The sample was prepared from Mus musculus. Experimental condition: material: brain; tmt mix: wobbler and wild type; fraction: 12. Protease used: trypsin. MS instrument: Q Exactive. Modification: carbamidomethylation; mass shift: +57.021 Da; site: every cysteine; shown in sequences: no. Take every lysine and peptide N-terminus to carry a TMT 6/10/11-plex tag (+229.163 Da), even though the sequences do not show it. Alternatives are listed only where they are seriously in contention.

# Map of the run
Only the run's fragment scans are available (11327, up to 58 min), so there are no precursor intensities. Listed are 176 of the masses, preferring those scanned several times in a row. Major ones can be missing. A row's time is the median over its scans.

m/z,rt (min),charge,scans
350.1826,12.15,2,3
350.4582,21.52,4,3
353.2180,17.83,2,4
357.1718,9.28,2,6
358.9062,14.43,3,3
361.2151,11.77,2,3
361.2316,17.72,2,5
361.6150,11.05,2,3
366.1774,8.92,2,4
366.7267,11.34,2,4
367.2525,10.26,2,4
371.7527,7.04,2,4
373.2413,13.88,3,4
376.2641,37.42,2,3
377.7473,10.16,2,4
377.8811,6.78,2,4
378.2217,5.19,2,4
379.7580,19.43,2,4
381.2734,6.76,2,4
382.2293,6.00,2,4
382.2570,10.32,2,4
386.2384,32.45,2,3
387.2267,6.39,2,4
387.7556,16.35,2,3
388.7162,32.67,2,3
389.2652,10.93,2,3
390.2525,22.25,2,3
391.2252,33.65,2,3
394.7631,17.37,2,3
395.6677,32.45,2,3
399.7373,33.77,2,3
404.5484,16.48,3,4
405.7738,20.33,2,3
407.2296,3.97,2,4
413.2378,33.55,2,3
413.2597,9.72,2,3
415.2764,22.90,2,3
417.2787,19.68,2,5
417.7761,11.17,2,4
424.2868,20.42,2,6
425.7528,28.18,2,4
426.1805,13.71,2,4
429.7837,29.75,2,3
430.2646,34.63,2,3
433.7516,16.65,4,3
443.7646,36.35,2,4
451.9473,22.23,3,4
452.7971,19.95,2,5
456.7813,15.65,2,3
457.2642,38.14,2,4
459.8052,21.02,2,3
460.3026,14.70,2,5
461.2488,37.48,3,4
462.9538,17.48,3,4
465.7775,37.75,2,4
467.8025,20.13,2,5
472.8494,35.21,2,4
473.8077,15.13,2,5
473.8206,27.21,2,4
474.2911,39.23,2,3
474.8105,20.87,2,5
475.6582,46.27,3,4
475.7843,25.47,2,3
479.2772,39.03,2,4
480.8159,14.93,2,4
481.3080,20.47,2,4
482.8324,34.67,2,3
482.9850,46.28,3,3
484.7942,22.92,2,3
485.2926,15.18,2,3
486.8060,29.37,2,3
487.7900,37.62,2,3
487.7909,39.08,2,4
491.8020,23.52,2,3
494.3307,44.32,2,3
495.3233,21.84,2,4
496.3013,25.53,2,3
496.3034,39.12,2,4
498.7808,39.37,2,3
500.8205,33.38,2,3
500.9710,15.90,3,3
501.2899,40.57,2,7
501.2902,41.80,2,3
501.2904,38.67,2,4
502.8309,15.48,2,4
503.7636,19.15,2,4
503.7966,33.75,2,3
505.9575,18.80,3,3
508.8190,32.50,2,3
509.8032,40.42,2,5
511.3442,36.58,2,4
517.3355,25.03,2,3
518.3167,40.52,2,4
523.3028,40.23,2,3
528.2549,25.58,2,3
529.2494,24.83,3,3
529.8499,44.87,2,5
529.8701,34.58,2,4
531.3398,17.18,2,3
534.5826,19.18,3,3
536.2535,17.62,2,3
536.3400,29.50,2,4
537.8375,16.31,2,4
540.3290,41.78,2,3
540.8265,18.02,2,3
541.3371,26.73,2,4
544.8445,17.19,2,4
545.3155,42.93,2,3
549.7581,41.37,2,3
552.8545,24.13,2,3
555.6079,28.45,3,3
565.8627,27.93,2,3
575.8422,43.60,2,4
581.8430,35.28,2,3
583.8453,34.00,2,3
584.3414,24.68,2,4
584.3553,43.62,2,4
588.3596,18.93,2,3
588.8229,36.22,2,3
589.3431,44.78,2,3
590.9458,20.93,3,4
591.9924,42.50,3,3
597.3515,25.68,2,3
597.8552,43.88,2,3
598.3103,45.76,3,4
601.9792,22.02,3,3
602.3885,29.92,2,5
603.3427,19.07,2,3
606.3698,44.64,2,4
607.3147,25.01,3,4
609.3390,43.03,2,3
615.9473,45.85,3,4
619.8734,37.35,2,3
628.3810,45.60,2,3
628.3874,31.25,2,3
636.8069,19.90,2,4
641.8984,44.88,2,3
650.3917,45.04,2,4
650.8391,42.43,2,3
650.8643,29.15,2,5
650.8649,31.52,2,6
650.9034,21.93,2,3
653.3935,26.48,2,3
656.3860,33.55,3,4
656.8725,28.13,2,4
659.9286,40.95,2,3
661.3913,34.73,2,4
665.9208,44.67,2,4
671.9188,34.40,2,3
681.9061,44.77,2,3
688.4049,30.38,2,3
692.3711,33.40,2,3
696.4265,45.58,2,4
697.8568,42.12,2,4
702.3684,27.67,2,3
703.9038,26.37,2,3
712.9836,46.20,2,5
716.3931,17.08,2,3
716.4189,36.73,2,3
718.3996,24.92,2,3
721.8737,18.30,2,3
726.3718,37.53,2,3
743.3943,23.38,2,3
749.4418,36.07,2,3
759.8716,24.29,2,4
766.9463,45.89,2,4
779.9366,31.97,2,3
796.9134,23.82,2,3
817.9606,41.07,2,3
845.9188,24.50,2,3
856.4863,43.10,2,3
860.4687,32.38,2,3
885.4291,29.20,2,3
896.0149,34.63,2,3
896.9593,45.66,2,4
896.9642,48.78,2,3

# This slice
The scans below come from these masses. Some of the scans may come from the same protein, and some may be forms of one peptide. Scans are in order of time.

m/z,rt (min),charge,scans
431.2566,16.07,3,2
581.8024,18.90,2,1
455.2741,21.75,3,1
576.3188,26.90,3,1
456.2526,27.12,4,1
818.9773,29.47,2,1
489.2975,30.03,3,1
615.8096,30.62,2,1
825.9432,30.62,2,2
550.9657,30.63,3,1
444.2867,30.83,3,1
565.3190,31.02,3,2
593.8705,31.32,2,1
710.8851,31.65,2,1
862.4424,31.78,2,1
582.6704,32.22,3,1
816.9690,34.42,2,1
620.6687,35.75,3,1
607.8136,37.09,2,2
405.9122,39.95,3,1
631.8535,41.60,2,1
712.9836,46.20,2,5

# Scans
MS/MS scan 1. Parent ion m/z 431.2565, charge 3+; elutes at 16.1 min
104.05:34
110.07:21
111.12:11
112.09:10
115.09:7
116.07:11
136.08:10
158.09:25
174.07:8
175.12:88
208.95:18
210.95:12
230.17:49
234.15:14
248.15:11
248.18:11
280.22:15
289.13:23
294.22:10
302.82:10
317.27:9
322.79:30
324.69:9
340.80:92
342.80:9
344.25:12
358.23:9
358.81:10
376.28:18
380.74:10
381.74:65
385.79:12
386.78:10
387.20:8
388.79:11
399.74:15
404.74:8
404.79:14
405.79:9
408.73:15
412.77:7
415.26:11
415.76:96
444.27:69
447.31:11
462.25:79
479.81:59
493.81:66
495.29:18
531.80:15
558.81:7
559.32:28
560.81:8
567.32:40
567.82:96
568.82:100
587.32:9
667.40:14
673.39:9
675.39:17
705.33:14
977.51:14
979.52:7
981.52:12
Hits:
- KGADGVMR - very strong
Protein: Clathrin coat assembly protein AP180 (Snap91, Q61548)
Interpreted peaks: 415.76 (b(4)²⁺) | 175.12 (y(1)) | 462.25 (y(4)) | 444.27 (b(5)²⁺) | 493.81 (b(6)²⁺) | 230.17 (whole tag) | 104.05 (Imm-M) | 158.09 (y(1)-NH3) | 289.13 (y(2)-NH3) | 112.09 (Imm-R-NH3) | 294.22 (b(1)²⁺)

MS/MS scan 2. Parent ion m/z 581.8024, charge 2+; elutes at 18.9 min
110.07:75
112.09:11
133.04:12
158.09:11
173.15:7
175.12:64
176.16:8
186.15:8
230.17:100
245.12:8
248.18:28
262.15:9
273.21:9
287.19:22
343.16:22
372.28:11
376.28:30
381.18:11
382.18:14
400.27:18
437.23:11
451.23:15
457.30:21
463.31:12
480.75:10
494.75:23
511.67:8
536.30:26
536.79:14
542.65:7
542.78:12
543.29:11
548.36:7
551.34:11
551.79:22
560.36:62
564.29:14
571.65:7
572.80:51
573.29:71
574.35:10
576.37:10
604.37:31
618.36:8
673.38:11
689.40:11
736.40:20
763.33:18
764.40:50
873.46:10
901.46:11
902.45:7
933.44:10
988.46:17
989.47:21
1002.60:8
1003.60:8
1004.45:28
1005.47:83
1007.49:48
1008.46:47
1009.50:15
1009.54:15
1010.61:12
Hits:
- GLGFCHSR - very strong
Protein: Cyclin-dependent kinase 5 (Cdk5, P49615)
Interpreted peaks: 230.17 (whole tag) | 110.07 (Imm-H) | 573.29 (p-NH3²⁺) | 175.12 (y(1)) | 572.80 (p-H2O²⁺) | 764.40 (b(5)) | 604.37 (b(4)) | 494.75 (b(7)²⁺) | 287.19 (b(1)) | 457.30 (b(3)) | 736.40 (a(5)) | 400.27 (b(2)) | 763.33 (y(6)) | 451.23 (b(6)²⁺) | 382.18 (y(3)-NH3) | 133.04 (Imm-C(cam)) | 158.09 (y(1)-NH3) | 901.46 (b(6)) | 372.28 (a(2)) | 112.09 (Imm-R-NH3) | 576.37 (a(4)) | 873.46 (a(6)) | 262.15 (y(2)) | 245.12 (y(2)-NH3)

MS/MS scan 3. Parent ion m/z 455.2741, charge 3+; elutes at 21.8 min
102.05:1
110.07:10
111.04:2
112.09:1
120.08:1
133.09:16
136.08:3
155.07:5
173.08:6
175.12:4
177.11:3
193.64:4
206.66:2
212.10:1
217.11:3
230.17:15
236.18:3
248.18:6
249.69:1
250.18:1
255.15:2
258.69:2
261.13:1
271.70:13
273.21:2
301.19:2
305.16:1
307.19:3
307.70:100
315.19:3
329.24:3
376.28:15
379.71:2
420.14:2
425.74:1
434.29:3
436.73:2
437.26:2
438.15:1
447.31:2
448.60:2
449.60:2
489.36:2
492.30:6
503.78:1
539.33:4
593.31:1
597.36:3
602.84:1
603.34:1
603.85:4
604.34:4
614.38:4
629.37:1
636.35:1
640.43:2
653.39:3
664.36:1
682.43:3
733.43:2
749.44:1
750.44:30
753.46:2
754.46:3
Hits:
- RIDPNYK - very strong
Protein: Triacylglycerol hydrolase DDHD2 (Ddhd2, Q80Y98)
Interpreted peaks: 307.70 (b(3)²⁺) | 750.44 (y(4)) | 230.17 (whole tag) | 376.28 (y(1)) | 539.33 (y(2)) | 193.64 (b(1)²⁺) | 614.38 (b(3)) | 597.36 (b(3)-NH3) | 653.39 (y(3)) | 136.08 (Imm-Y) | 449.60 (p-NH3³⁺) | 250.18 (b(2)²⁺) | 636.35 (y(3)-NH3) | 212.10 (internal PN) | 112.09 (Imm-R-NH3)

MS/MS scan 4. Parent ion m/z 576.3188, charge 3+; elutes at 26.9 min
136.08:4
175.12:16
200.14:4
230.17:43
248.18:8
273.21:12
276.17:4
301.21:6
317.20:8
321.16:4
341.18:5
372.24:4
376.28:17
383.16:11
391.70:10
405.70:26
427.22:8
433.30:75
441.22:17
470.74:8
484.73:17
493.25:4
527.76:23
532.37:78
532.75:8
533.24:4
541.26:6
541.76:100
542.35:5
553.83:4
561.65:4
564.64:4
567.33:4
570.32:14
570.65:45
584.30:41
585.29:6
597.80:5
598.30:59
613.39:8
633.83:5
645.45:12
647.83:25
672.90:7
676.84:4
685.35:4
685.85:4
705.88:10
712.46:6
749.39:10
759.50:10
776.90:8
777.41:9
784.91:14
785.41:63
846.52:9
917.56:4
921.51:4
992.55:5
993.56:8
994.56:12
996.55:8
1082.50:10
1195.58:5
Hits: none found

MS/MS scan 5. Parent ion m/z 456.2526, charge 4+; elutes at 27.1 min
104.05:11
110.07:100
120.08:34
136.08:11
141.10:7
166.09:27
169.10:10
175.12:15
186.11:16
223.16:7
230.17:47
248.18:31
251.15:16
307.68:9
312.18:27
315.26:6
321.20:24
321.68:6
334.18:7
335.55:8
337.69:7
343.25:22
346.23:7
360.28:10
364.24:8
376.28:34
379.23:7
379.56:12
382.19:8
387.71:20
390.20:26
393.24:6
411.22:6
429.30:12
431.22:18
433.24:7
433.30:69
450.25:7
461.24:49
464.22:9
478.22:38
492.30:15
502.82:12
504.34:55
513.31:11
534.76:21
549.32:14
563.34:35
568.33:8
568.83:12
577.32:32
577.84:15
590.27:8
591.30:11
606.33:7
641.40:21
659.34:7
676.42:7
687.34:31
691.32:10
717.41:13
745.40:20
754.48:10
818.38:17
Hits:
- CAPEMHLIHAGK - very strong
Protein: Ryanodine receptor 2 (Ryr2, E9Q401)
Interpreted peaks: 110.07 (Imm-H) | 433.30 (y(2)) | 504.34 (y(3)) | 461.24 (b(2)) | 230.17 (whole tag) | 478.22 (b(6)²⁺) | 376.28 (y(1)) | 687.34 (b(4)) | 390.20 (b(1)) | 321.20 (y(4)²⁺) | 534.76 (b(7)²⁺) | 641.40 (y(4)) | 818.38 (b(5)) | 251.15 (internal HL) | 502.82 (y(7)²⁺) | 591.30 (b(8)²⁺) | 104.05 (Imm-M) | 754.48 (y(5)) | 169.10 (internal AP) | 335.55 (y(7)³⁺) | 382.19 (internal MHL) | 364.24 (internal HLI) | 568.33 (y(8)²⁺) | 141.10 (internal AP-CO) | 379.23 (y(8)³⁺) | 433.24 (a(2)) | 223.16 (internal HL-CO) | 659.34 (a(4))

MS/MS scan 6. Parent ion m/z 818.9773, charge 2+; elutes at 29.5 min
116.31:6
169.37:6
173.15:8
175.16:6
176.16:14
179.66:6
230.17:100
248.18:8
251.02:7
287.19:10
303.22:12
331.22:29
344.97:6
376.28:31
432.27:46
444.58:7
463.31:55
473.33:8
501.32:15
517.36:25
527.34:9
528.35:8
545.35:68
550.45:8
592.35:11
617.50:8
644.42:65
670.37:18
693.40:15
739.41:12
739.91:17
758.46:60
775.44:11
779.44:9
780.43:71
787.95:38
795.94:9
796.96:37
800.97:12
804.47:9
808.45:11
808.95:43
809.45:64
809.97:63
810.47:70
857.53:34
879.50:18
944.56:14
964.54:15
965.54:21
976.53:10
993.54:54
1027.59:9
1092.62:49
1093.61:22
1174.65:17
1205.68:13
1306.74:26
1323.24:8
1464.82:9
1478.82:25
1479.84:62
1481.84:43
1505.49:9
Hits:
- TTIVNVSTESK - very strong
Protein: Osmosensitive cation channel TMEM63C (Tmem63c, Q8CBX0)
Interpreted peaks: 230.17 (whole tag) | 780.43 (y(5)) | 810.47 (p-NH3²⁺) | 545.35 (b(3)) | 644.42 (b(4)) | 809.97 (p-H2O²⁺) | 758.46 (b(5)) | 463.31 (y(2)) | 993.54 (y(7)) | 1092.62 (y(8)) | 432.27 (b(2)) | 857.53 (b(6)) | 376.28 (y(1)) | 331.22 (b(1)) | 1306.74 (y(10)) | 517.36 (a(3)) | 879.50 (y(6)) | 1174.65 (b(9)) | 693.40 (y(4)) | 944.56 (b(7)) | 303.22 (a(1)) | 592.35 (y(3)) | 527.34 (b(3)-H2O) | 1027.59 (b(8)-H2O)

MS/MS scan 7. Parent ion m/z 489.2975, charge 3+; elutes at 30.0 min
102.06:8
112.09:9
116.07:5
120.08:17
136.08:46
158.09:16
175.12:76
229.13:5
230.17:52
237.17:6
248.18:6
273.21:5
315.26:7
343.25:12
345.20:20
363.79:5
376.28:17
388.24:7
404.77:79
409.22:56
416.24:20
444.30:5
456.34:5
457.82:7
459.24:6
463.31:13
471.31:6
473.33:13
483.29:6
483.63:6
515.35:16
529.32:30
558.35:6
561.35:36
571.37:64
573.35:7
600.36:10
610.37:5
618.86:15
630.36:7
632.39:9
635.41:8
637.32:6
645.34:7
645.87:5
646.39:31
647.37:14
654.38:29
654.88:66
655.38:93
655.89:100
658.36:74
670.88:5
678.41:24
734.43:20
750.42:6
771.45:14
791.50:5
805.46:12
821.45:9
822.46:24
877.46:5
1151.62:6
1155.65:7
Hits:
- DALEIYKR - very strong
Protein: Clathrin coat assembly protein AP180 (Snap91, Q61548)
Interpreted peaks: 404.77 (y(4)²⁺) | 175.12 (y(1)) | 658.36 (b(4)) | 230.17 (whole tag) | 136.08 (Imm-Y) | 561.35 (y(7)²⁺) | 646.39 (b(7)²⁺) | 529.32 (b(3)) | 678.41 (y(3)-NH3) | 345.20 (b(1)) | 416.24 (b(2)) | 158.09 (y(1)-NH3) | 515.35 (y(2)-NH3) | 771.45 (b(5)) | 112.09 (Imm-R-NH3) | 102.06 (Imm-E) | 630.36 (a(4)) | 388.24 (a(2)) | 483.29 (p-H2O³⁺) | 791.50 (y(4)-NH3)

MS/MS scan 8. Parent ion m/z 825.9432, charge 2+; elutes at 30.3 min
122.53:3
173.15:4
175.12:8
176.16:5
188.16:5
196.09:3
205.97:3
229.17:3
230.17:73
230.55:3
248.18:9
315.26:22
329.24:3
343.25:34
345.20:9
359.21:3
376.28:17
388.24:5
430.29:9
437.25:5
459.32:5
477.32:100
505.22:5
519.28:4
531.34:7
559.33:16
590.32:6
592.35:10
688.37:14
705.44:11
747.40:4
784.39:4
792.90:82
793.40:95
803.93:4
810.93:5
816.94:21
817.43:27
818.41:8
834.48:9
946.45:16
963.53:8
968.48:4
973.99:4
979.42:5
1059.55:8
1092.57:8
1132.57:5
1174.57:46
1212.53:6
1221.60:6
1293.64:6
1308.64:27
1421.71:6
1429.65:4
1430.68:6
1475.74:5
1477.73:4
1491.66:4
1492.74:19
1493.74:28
Hits:
- ISEEEELDTK - very strong
Protein: Astrocytic phosphoprotein PEA-15 (Pea15, Q62048)
Interpreted peaks: 477.32 (y(2)) | 230.17 (whole tag) | 1174.57 (b(8)) | 343.25 (b(1)) | 1308.64 (y(9)) | 315.26 (a(1)) | 816.94 (p-H2O²⁺) | 376.28 (y(1)) | 559.33 (b(3)) | 688.37 (b(4)) | 705.44 (y(4)) | 592.35 (y(3)) | 834.48 (y(5)) | 430.29 (b(2)) | 1092.57 (y(7)) | 1059.55 (b(7)) | 963.53 (y(6)) | 531.34 (a(3)) | 1221.60 (y(8)) | 459.32 (y(2)-H2O)

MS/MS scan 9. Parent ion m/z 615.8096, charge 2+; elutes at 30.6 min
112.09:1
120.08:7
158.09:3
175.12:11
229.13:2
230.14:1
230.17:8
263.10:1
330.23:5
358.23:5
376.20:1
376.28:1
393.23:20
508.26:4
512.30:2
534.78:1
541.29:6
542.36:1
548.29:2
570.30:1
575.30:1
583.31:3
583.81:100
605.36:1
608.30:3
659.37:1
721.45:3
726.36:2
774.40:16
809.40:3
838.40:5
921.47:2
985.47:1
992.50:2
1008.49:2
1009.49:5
Hits:
- QM(+15.99)AFDFAR - very strong
Protein: Clathrin coat assembly protein AP180 (Snap91, Q61548)
Interpreted peaks: 583.81 (p-CH4SO²⁺) | 393.23 (y(3)) | 774.40 (b(5)-CH4SO) | 175.12 (y(1)) | 230.17 (whole tag) | 120.08 (Imm-F) | 358.23 (b(1)) | 838.40 (b(5)) | 330.23 (a(1)) | 809.40 (y(7)-CH4SO) | 158.09 (y(1)-NH3) | 921.47 (b(6)-CH4SO) | 992.50 (b(7)-CH4SO) | 229.13 (y(2)-NH3) | 726.36 (y(6)) | 512.30 (b(3)-CH4SO) | 376.20 (y(3)-NH3) | 985.47 (b(6)) | 112.09 (Imm-R-NH3) | 659.37 (b(4)-CH4SO)

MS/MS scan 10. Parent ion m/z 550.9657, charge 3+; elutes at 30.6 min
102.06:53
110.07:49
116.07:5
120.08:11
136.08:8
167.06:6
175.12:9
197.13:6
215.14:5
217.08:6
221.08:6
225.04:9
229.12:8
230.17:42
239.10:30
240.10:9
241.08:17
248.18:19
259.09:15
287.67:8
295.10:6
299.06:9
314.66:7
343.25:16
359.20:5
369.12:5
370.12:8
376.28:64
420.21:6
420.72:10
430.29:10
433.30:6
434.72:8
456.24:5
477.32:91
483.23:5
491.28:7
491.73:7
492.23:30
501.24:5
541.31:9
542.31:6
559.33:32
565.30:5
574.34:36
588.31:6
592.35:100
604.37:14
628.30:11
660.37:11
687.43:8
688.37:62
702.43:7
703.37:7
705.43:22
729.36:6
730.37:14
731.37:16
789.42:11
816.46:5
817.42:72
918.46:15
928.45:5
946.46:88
Same neutral mass as scan 8, at another charge and at about the same time. Shared peaks include scan 8's b(1), b(2), b(3), b(4), y(1), y(2), y(3) and y(4).
Hits:
- ISEEEELDTK - very strong
Protein: Astrocytic phosphoprotein PEA-15 (Pea15, Q62048)
Interpreted peaks: 592.35 (y(3)) | 477.32 (y(2)) | 946.46 (b(6)) | 817.42 (b(5)) | 376.28 (y(1)) | 688.37 (b(4)) | 102.06 (Imm-E) | 230.17 (whole tag) | 574.34 (y(3)-H2O) | 559.33 (b(3)) | 705.43 (y(4)) | 241.08 (internal EE-H2O) | 343.25 (b(1)) | 918.46 (a(6)) | 259.09 (internal EE) | 789.42 (a(5)) | 660.37 (a(4)) | 430.29 (b(2)) | 541.31 (b(3)-H2O) | 229.12 (internal LD) | 287.67 (y(3)-H2O²⁺) | 217.08 (internal SE) | 816.46 (y(5)-H2O) | 928.45 (b(6)-H2O)

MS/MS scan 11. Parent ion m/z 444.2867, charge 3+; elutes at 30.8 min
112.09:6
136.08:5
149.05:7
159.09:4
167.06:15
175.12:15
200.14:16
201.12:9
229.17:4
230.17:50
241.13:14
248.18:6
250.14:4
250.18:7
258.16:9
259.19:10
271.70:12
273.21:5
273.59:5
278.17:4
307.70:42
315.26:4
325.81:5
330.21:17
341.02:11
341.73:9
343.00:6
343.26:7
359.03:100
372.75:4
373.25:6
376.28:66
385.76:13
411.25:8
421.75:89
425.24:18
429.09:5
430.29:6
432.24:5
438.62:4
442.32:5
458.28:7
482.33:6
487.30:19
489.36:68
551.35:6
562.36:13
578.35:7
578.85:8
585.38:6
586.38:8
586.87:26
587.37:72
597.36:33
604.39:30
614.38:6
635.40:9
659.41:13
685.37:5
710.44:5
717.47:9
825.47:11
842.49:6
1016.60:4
Hits:
- IRDIDLK - very strong
Protein: Serine/arginine-rich splicing factor 1 (Srsf1, Q6PDM2) (or a close relative)
Interpreted peaks: 421.75 (b(5)²⁺) | 587.37 (y(3)-NH3) | 489.36 (y(2)) | 376.28 (y(1)) | 230.17 (whole tag) | 307.70 (b(3)²⁺) | 597.36 (b(3)-NH3) | 604.39 (y(3)) | 330.21 (y(6)³⁺) | 825.47 (b(5)-NH3) | 717.47 (y(4)) | 586.38 (y(3)-H2O) | 343.26 (b(1)) | 250.18 (b(2)²⁺) | 842.49 (b(5)) | 482.33 (b(2)-NH3) | 112.09 (Imm-R-NH3) | 614.38 (b(3)) | 710.44 (b(4)-NH3) | 315.26 (a(1)) | 278.17 (y(5)³⁺)

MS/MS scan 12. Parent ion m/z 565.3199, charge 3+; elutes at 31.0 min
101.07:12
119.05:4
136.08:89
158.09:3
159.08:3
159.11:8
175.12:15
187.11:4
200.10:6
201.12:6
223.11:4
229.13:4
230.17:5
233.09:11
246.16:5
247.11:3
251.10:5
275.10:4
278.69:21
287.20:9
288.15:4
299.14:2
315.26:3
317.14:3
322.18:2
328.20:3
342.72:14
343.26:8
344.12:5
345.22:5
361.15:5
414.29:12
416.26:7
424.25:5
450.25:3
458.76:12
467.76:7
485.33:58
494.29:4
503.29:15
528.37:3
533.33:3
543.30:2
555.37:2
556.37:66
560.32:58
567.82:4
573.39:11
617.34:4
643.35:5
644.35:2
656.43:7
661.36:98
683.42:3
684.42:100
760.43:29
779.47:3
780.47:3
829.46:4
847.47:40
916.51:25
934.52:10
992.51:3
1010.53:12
Hits:
- IAAAQYSVTGSAVAR - very strong
Protein: Clathrin coat assembly protein AP180 (Snap91, Q61548)
Interpreted peaks: 684.42 (b(5)) | 661.36 (y(7)) | 136.08 (Imm-Y) | 556.37 (b(4)) | 560.32 (y(6)) | 485.33 (b(3)) | 847.47 (y(9)) | 760.43 (y(8)) | 916.51 (b(7)-H2O) | 175.12 (y(1)) | 503.29 (y(5)) | 1010.53 (y(10)) | 101.07 (Imm-Q) | 414.29 (b(2)) | 233.09 (internal YS-H2O) | 934.52 (b(7)) | 343.26 (b(1)) | 159.11 (internal SV-CO) | 656.43 (a(5)) | 416.26 (y(4)) | 200.10 (internal AQ) | 201.12 (internal VT) | 345.22 (y(3)) | 251.10 (internal YS) | 230.17 (whole tag) | 246.16 (y(2)) | 643.35 (y(7)-H2O) | 187.11 (internal SV) | 288.15 (internal SVT) | 829.46 (y(9)-H2O) | 229.13 (y(2)-NH3) | 223.11 (internal YS-CO) | 158.09 (y(1)-NH3) | 315.26 (a(1)) | 317.14 (internal TGSA) | 328.20 (y(3)-NH3) | 992.51 (y(10)-H2O) | 528.37 (a(4)) | 159.08 (internal TG) | 322.18 (y(7)-H2O²⁺)

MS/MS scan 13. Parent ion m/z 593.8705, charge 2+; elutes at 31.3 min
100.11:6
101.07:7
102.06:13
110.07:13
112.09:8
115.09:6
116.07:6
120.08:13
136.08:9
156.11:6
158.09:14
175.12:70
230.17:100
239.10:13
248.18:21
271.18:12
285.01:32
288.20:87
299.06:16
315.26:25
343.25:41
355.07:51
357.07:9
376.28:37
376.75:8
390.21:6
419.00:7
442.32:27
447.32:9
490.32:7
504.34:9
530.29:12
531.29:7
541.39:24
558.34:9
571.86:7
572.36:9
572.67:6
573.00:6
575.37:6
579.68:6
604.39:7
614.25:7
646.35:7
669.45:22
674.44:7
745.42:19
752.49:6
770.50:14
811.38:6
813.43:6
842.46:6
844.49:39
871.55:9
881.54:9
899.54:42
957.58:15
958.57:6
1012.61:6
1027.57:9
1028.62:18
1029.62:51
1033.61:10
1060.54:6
Hits:
- IVVQTELR - very strong
Protein: TRPM8 channel-associated factor 1 (Tcaf1, Q8BNE1)
Interpreted peaks: 230.17 (whole tag) | 288.20 (y(2)) | 175.12 (y(1)) | 899.54 (b(6)) | 343.25 (b(1)) | 844.49 (y(7)) | 442.32 (b(2)) | 315.26 (a(1)) | 541.39 (b(3)) | 669.45 (b(4)) | 745.42 (y(6)) | 770.50 (b(5)) | 158.09 (y(1)-NH3) | 102.06 (Imm-E) | 271.18 (y(2)-NH3) | 871.55 (a(6)) | 881.54 (b(6)-H2O) | 112.09 (Imm-R-NH3) | 101.07 (Imm-Q) | 646.35 (y(5)) | 752.49 (b(5)-H2O)

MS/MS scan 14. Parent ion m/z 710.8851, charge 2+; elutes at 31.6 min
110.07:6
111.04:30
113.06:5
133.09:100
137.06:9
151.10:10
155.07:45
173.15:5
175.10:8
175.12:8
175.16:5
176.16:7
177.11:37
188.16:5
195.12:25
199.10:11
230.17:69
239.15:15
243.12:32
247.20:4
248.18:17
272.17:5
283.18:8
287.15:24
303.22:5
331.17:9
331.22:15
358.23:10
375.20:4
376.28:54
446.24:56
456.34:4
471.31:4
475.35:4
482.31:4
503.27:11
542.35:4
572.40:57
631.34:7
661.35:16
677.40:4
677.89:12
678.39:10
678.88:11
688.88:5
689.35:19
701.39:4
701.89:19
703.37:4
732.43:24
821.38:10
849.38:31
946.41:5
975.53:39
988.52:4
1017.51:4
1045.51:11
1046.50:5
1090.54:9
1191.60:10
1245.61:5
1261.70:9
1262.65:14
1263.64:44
Hits:
- TDGWCPVK - very strong
Protein: Lipid droplet-associated hydrolase (Ldah, Q8BVA5)
Interpreted peaks: 230.17 (whole tag) | 572.40 (y(3)) | 446.24 (b(2)) | 376.28 (y(1)) | 975.53 (y(6)) | 849.38 (b(5)) | 732.43 (y(4)) | 689.35 (b(4)) | 701.89 (p-H2O²⁺) | 661.35 (a(4)) | 331.22 (b(1)) | 1045.51 (b(7)) | 503.27 (b(3)) | 821.38 (a(5)) | 1090.54 (y(7)) | 303.22 (a(1)) | 475.35 (y(2))

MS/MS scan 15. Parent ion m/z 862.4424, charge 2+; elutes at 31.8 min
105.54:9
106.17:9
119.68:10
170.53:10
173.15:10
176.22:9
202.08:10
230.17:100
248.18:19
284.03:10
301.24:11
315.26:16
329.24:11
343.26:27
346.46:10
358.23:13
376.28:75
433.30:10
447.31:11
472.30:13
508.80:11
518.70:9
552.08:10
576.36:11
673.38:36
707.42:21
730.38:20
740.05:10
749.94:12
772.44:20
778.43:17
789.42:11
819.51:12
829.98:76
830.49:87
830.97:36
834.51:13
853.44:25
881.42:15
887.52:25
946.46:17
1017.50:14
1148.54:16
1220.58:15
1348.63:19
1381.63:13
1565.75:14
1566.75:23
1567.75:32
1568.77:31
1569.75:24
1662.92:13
Hits:
- IEEESEAMAEK - very strong
Protein: Vacuolar protein sorting-associated protein 37C (Vps37c, Q8R105)
Interpreted peaks: 230.17 (whole tag) | 376.28 (y(1)) | 343.26 (b(1)) | 853.44 (p-H2O²⁺) | 730.38 (b(4)) | 1348.63 (b(10)) | 778.43 (y(5)) | 946.46 (b(6)) | 315.26 (a(1)) | 1148.54 (b(8)) | 1017.50 (b(7)) | 1381.63 (y(10)) | 472.30 (b(2)) | 576.36 (y(3))

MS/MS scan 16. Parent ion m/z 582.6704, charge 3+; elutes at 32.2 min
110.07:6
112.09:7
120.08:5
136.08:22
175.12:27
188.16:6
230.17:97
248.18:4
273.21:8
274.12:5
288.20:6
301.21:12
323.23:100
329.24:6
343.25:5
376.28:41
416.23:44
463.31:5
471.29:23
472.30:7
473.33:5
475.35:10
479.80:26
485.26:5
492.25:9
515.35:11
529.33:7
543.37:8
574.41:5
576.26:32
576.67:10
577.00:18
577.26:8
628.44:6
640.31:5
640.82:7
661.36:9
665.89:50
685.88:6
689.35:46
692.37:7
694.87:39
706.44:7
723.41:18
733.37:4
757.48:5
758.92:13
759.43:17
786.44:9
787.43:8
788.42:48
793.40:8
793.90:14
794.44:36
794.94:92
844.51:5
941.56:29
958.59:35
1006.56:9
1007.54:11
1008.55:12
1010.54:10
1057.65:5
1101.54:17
Hits:
- ADCLVPSEIRK - very strong
Protein: Septin-5 (Septin5, Q9Z2Q6)
Interpreted peaks: 323.23 (y(3)²⁺) | 230.17 (whole tag) | 665.89 (y(9)²⁺) | 788.42 (b(5)) | 689.35 (b(4)) | 416.23 (b(2)) | 376.28 (y(1)) | 958.59 (y(6)) | 576.26 (b(3)) | 941.56 (y(6)-NH3) | 479.80 (y(6)²⁺) | 471.29 (y(6)-NH3²⁺) | 577.00 (p-NH3³⁺) | 723.41 (y(10)²⁺) | 1101.54 (b(8)) | 301.21 (b(1)) | 515.35 (y(2)-NH3) | 576.67 (p-H2O³⁺) | 661.36 (a(4)) | 273.21 (a(1)) | 529.33 (y(7)²⁺) | 112.09 (Imm-R-NH3) | 685.88 (b(10)²⁺) | 628.44 (y(3)-NH3) | 757.48 (y(4)-NH3) | 844.51 (y(5)-NH3) | 1057.65 (y(7)) | 274.12 (internal CL)

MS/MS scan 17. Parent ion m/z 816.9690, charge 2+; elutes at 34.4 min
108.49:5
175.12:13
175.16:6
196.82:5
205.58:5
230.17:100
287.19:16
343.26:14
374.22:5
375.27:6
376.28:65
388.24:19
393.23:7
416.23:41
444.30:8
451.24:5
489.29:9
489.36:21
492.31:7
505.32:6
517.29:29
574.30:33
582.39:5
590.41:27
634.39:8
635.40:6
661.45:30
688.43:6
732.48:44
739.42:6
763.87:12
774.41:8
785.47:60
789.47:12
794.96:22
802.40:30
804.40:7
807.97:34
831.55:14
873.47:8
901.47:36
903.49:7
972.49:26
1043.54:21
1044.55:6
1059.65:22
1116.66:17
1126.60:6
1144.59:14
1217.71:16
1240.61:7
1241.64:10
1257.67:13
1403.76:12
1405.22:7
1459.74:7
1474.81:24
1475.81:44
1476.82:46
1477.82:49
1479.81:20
Hits:
- GETGPMVAATLK - very strong
Protein: Ryanodine receptor 2 (Ryr2, E9Q401)
Interpreted peaks: 230.17 (whole tag) | 376.28 (y(1)) | 732.48 (y(5)) | 416.23 (b(2)) | 901.47 (b(7)) | 807.97 (p-H2O²⁺) | 574.30 (b(4)) | 661.45 (y(4)) | 802.40 (b(6)) | 517.29 (b(3)) | 590.41 (y(3)) | 972.49 (b(8)) | 1059.65 (y(8)) | 1043.54 (b(9)) | 489.36 (y(2)) | 388.24 (a(2)) | 1116.66 (y(9)) | 287.19 (b(1)) | 1217.71 (y(10)) | 1144.59 (b(10)) | 831.55 (y(6)) | 1257.67 (b(11)) | 489.29 (a(3)) | 873.47 (a(7)) | 1126.60 (b(10)-H2O)

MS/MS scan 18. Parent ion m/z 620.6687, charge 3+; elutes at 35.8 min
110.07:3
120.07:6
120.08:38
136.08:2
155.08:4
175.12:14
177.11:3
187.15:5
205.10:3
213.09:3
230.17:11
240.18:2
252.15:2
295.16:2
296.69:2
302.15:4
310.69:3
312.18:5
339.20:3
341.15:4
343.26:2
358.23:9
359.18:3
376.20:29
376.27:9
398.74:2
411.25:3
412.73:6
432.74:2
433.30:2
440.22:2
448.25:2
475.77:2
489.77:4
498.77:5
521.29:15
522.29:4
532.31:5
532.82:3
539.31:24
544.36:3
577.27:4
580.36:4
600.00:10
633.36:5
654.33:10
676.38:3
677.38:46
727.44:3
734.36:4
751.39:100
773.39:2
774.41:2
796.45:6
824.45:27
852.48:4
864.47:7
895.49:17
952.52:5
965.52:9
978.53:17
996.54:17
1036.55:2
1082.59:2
Hits:
- QYVGFATLPN(+0.98)QVHR - very strong
Protein: Septin-5 (Septin5, Q9Z2Q6)
Interpreted peaks: 751.39 (y(6)) | 677.38 (b(4)) | 376.20 (y(6)²⁺) | 824.45 (b(5)) | 539.31 (y(4)) | 978.53 (b(7)-H2O) | 895.49 (b(6)) | 996.54 (b(7)) | 521.29 (b(2)) | 230.17 (whole tag) | 654.33 (y(5)) | 965.52 (y(8)) | 358.23 (b(1)) | 864.47 (y(7)) | 796.45 (a(5)) | 312.18 (y(2)) | 577.27 (internal PN(+0.98)QVH) | 341.15 (internal PN(+0.98)Q) | 734.36 (y(6)-NH3) | 411.25 (y(3)) | 1036.55 (y(9)) | 440.22 (internal PN(+0.98)QV) | 295.16 (y(2)-NH3)

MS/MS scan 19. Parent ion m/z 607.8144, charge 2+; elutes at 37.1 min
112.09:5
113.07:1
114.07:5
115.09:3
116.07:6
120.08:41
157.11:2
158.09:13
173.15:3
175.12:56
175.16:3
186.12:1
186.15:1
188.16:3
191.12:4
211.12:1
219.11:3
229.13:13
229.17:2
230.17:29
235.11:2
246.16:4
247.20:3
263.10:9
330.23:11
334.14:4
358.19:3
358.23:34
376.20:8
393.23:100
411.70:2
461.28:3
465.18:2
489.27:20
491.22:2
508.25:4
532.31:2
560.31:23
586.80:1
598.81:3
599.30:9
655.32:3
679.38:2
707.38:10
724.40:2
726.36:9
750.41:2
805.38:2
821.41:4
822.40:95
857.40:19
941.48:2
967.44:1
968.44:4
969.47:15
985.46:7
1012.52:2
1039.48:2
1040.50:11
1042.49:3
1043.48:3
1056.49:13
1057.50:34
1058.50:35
Relative to scan 9, the neutral mass is about 15.99 Da lighter. The peaks in common include scan 9's b(1), y(1), y(3) and y(6). Moved by the same mass: that scan's b(5) to 822.40, b(6) to 969.47.
Hits:
- QMAFDFAR - very strong
Protein: Clathrin coat assembly protein AP180 (Snap91, Q61548)
Interpreted peaks: 393.23 (y(3)) | 822.40 (b(5)) | 175.12 (y(1)) | 120.08 (Imm-F) | 358.23 (b(1)) | 230.17 (whole tag) | 560.31 (b(3)) | 489.27 (b(2)) | 857.40 (y(7)) | 969.47 (b(6)) | 158.09 (y(1)-NH3) | 229.13 (y(2)-NH3) | 330.23 (a(1)) | 707.38 (b(4)) | 599.30 (p-NH3²⁺) | 726.36 (y(6)) | 263.10 (internal FD) | 376.20 (y(3)-NH3) | 112.09 (Imm-R-NH3) | 191.12 (internal AF-CO) | 508.25 (y(4)) | 334.14 (internal AFD) | 246.16 (y(2)) | 598.81 (p-H2O²⁺) | 655.32 (y(5)) | 219.11 (internal AF) | 461.28 (a(2)) | 941.48 (a(6)) | 235.11 (internal FD-CO) | 491.22 (y(4)-NH3) | 532.31 (a(3)) | 679.38 (a(4)) | 465.18 (internal MAFD) | 157.11 (y(1)-H2O) | 805.38 (b(5)-NH3)

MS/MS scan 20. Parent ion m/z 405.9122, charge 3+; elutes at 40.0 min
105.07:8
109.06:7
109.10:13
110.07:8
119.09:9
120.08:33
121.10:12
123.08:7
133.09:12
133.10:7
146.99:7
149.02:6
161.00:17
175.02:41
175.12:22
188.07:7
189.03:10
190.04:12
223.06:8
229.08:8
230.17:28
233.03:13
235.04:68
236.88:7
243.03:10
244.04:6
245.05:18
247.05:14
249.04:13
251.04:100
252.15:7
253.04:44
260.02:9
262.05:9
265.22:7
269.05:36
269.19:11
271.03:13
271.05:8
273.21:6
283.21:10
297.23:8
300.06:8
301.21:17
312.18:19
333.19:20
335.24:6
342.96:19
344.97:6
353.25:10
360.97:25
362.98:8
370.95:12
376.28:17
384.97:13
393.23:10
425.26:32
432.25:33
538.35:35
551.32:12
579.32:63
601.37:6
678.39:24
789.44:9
Hits:
- AMFVLLHR - very strong
Protein: Ryanodine receptor 2 (Ryr2, E9Q401)
Interpreted peaks: 579.32 (b(3)) | 538.35 (y(4)) | 120.08 (Imm-F) | 432.25 (b(2)) | 425.26 (y(3)) | 230.17 (whole tag) | 678.39 (b(4)) | 175.12 (y(1)) | 312.18 (y(2)) | 301.21 (b(1)) | 551.32 (a(3)) | 110.07 (Imm-H) | 273.21 (a(1))

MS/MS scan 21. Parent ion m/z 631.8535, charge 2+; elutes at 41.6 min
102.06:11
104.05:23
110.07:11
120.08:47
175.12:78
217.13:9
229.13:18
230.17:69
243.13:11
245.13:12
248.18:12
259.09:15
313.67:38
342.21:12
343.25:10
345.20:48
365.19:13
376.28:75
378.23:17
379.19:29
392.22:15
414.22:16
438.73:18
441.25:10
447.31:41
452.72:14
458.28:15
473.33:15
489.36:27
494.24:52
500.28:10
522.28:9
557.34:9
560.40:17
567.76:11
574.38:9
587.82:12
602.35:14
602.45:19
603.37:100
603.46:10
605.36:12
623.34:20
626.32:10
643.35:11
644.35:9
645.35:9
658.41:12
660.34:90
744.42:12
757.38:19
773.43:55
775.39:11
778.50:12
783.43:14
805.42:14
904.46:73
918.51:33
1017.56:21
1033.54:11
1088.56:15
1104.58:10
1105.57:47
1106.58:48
Hits:
- DISDLMLAR - very strong
Protein: Rho guanine nucleotide exchange factor 11 (Arhgef11, Q68FM7)
Interpreted peaks: 603.37 (y(5)) | 660.34 (b(4)) | 175.12 (y(1)) | 904.46 (b(6)) | 230.17 (whole tag) | 773.43 (b(5)) | 345.20 (b(1)) | 918.51 (y(8)) | 104.05 (Imm-M) | 623.34 (p-NH3²⁺) | 229.13 (y(2)-NH3) | 458.28 (b(2)) | 805.42 (y(7)) | 342.21 (y(3)-NH3)

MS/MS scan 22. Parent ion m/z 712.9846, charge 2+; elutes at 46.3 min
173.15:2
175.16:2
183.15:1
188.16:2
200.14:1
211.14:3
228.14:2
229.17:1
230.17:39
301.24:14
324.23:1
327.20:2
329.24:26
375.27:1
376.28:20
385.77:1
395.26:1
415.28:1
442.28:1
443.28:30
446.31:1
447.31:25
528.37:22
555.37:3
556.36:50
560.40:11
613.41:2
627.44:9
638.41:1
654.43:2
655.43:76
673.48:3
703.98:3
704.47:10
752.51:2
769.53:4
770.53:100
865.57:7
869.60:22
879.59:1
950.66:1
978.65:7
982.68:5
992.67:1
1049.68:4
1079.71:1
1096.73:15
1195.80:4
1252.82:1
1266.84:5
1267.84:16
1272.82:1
Hits:
- VNIVPLIAK - weak
- VNIVPILAK - weak
The I/L forms fit the peaks equally well.
Protein: Septin-5 (Septin5, Q9Z2Q6) (or a close relative)
Interpreted peaks, taking the likeliest candidate: 770.53 (y(5)) | 655.43 (b(4)) | 556.36 (b(3)) | 230.17 (whole tag) | 443.28 (b(2)) | 329.24 (b(1)) | 447.31 (y(2)) | 528.37 (a(3)) | 869.60 (y(6)) | 376.28 (y(1)) | 1096.73 (y(8)) | 301.24 (a(1)) | 560.40 (y(3)) | 704.47 (p-NH3²⁺) | 627.44 (a(4)) | 865.57 (b(6)) | 978.65 (b(7)) | 982.68 (y(7)) | 1049.68 (b(8)) | 703.98 (p-H2O²⁺) | 673.48 (y(4)) | 211.14 (internal PL) | 327.20 (internal NIV) | 228.14 (internal NI) | 415.28 (a(2)) | 324.23 (internal PLI) | 395.26 (internal PLIA) | 183.15 (internal PL-CO) | 385.77 (y(5)²⁺) | 950.66 (a(7)) | 638.41 (b(4)-NH3) | 1079.71 (y(8)-NH3) | 200.14 (internal NI-CO)

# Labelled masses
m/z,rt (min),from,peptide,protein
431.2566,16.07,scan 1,KGADGVMR,Snap91
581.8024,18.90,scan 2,GLGFCHSR,Cdk5
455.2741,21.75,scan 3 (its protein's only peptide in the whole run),RIDPNYK,Ddhd2 (rests on one peptide)
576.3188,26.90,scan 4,not assigned,-
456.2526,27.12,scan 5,CAPEMHLIHAGK,Ryr2
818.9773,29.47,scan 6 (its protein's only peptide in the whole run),TTIVNVSTESK,Tmem63c (rests on one peptide)
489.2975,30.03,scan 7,DALEIYKR,Snap91
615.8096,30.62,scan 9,QM(+15.99)AFDFAR,Snap91
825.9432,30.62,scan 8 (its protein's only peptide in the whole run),ISEEEELDTK,Pea15 (rests on one peptide)
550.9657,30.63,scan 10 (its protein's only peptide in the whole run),ISEEEELDTK,Pea15 (rests on one peptide)
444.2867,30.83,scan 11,IRDIDLK,Srsf1 (or a close relative)
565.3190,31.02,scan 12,IAAAQYSVTGSAVAR,Snap91
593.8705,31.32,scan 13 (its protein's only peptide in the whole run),IVVQTELR,Tcaf1 (rests on one peptide)
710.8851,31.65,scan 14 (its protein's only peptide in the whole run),TDGWCPVK,Ldah (rests on one peptide)
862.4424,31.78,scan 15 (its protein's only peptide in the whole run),IEEESEAMAEK,Vps37c (rests on one peptide)
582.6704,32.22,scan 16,ADCLVPSEIRK,Septin5
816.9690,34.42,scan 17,GETGPMVAATLK,Ryr2
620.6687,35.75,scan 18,QYVGFATLPN(+0.98)QVHR,Septin5
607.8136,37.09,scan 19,QMAFDFAR,Snap91
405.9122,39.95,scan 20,AMFVLLHR,Ryr2
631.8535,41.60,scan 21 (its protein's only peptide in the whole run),DISDLMLAR,Arhgef11 (rests on one peptide)
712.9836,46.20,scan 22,VNIVPLIAK (I or L uncertain),Septin5 (or a close relative)

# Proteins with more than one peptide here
- Scans 1, 7, 9, 12 and 19: 4 peptides of Clathrin coat assembly protein AP180 (Snap91, Q61548). These scans cover residues 10-24, 140-147, 150-157 and 232-239 of its 901 residues.
- Scans 5, 17 and 20: 3 peptides of Ryanodine receptor 2 (Ryr2, E9Q401). These scans cover residues 2082-2089, 2401-2412 and 3748-3759 of its 4966 residues.
- Scans 16, 18 and 22: 3 peptides of Septin-5 (Septin5, Q9Z2Q6). These scans cover residues 23-36 and 182-201 of its 369 residues. 1 of the peptides could also come from a close relative.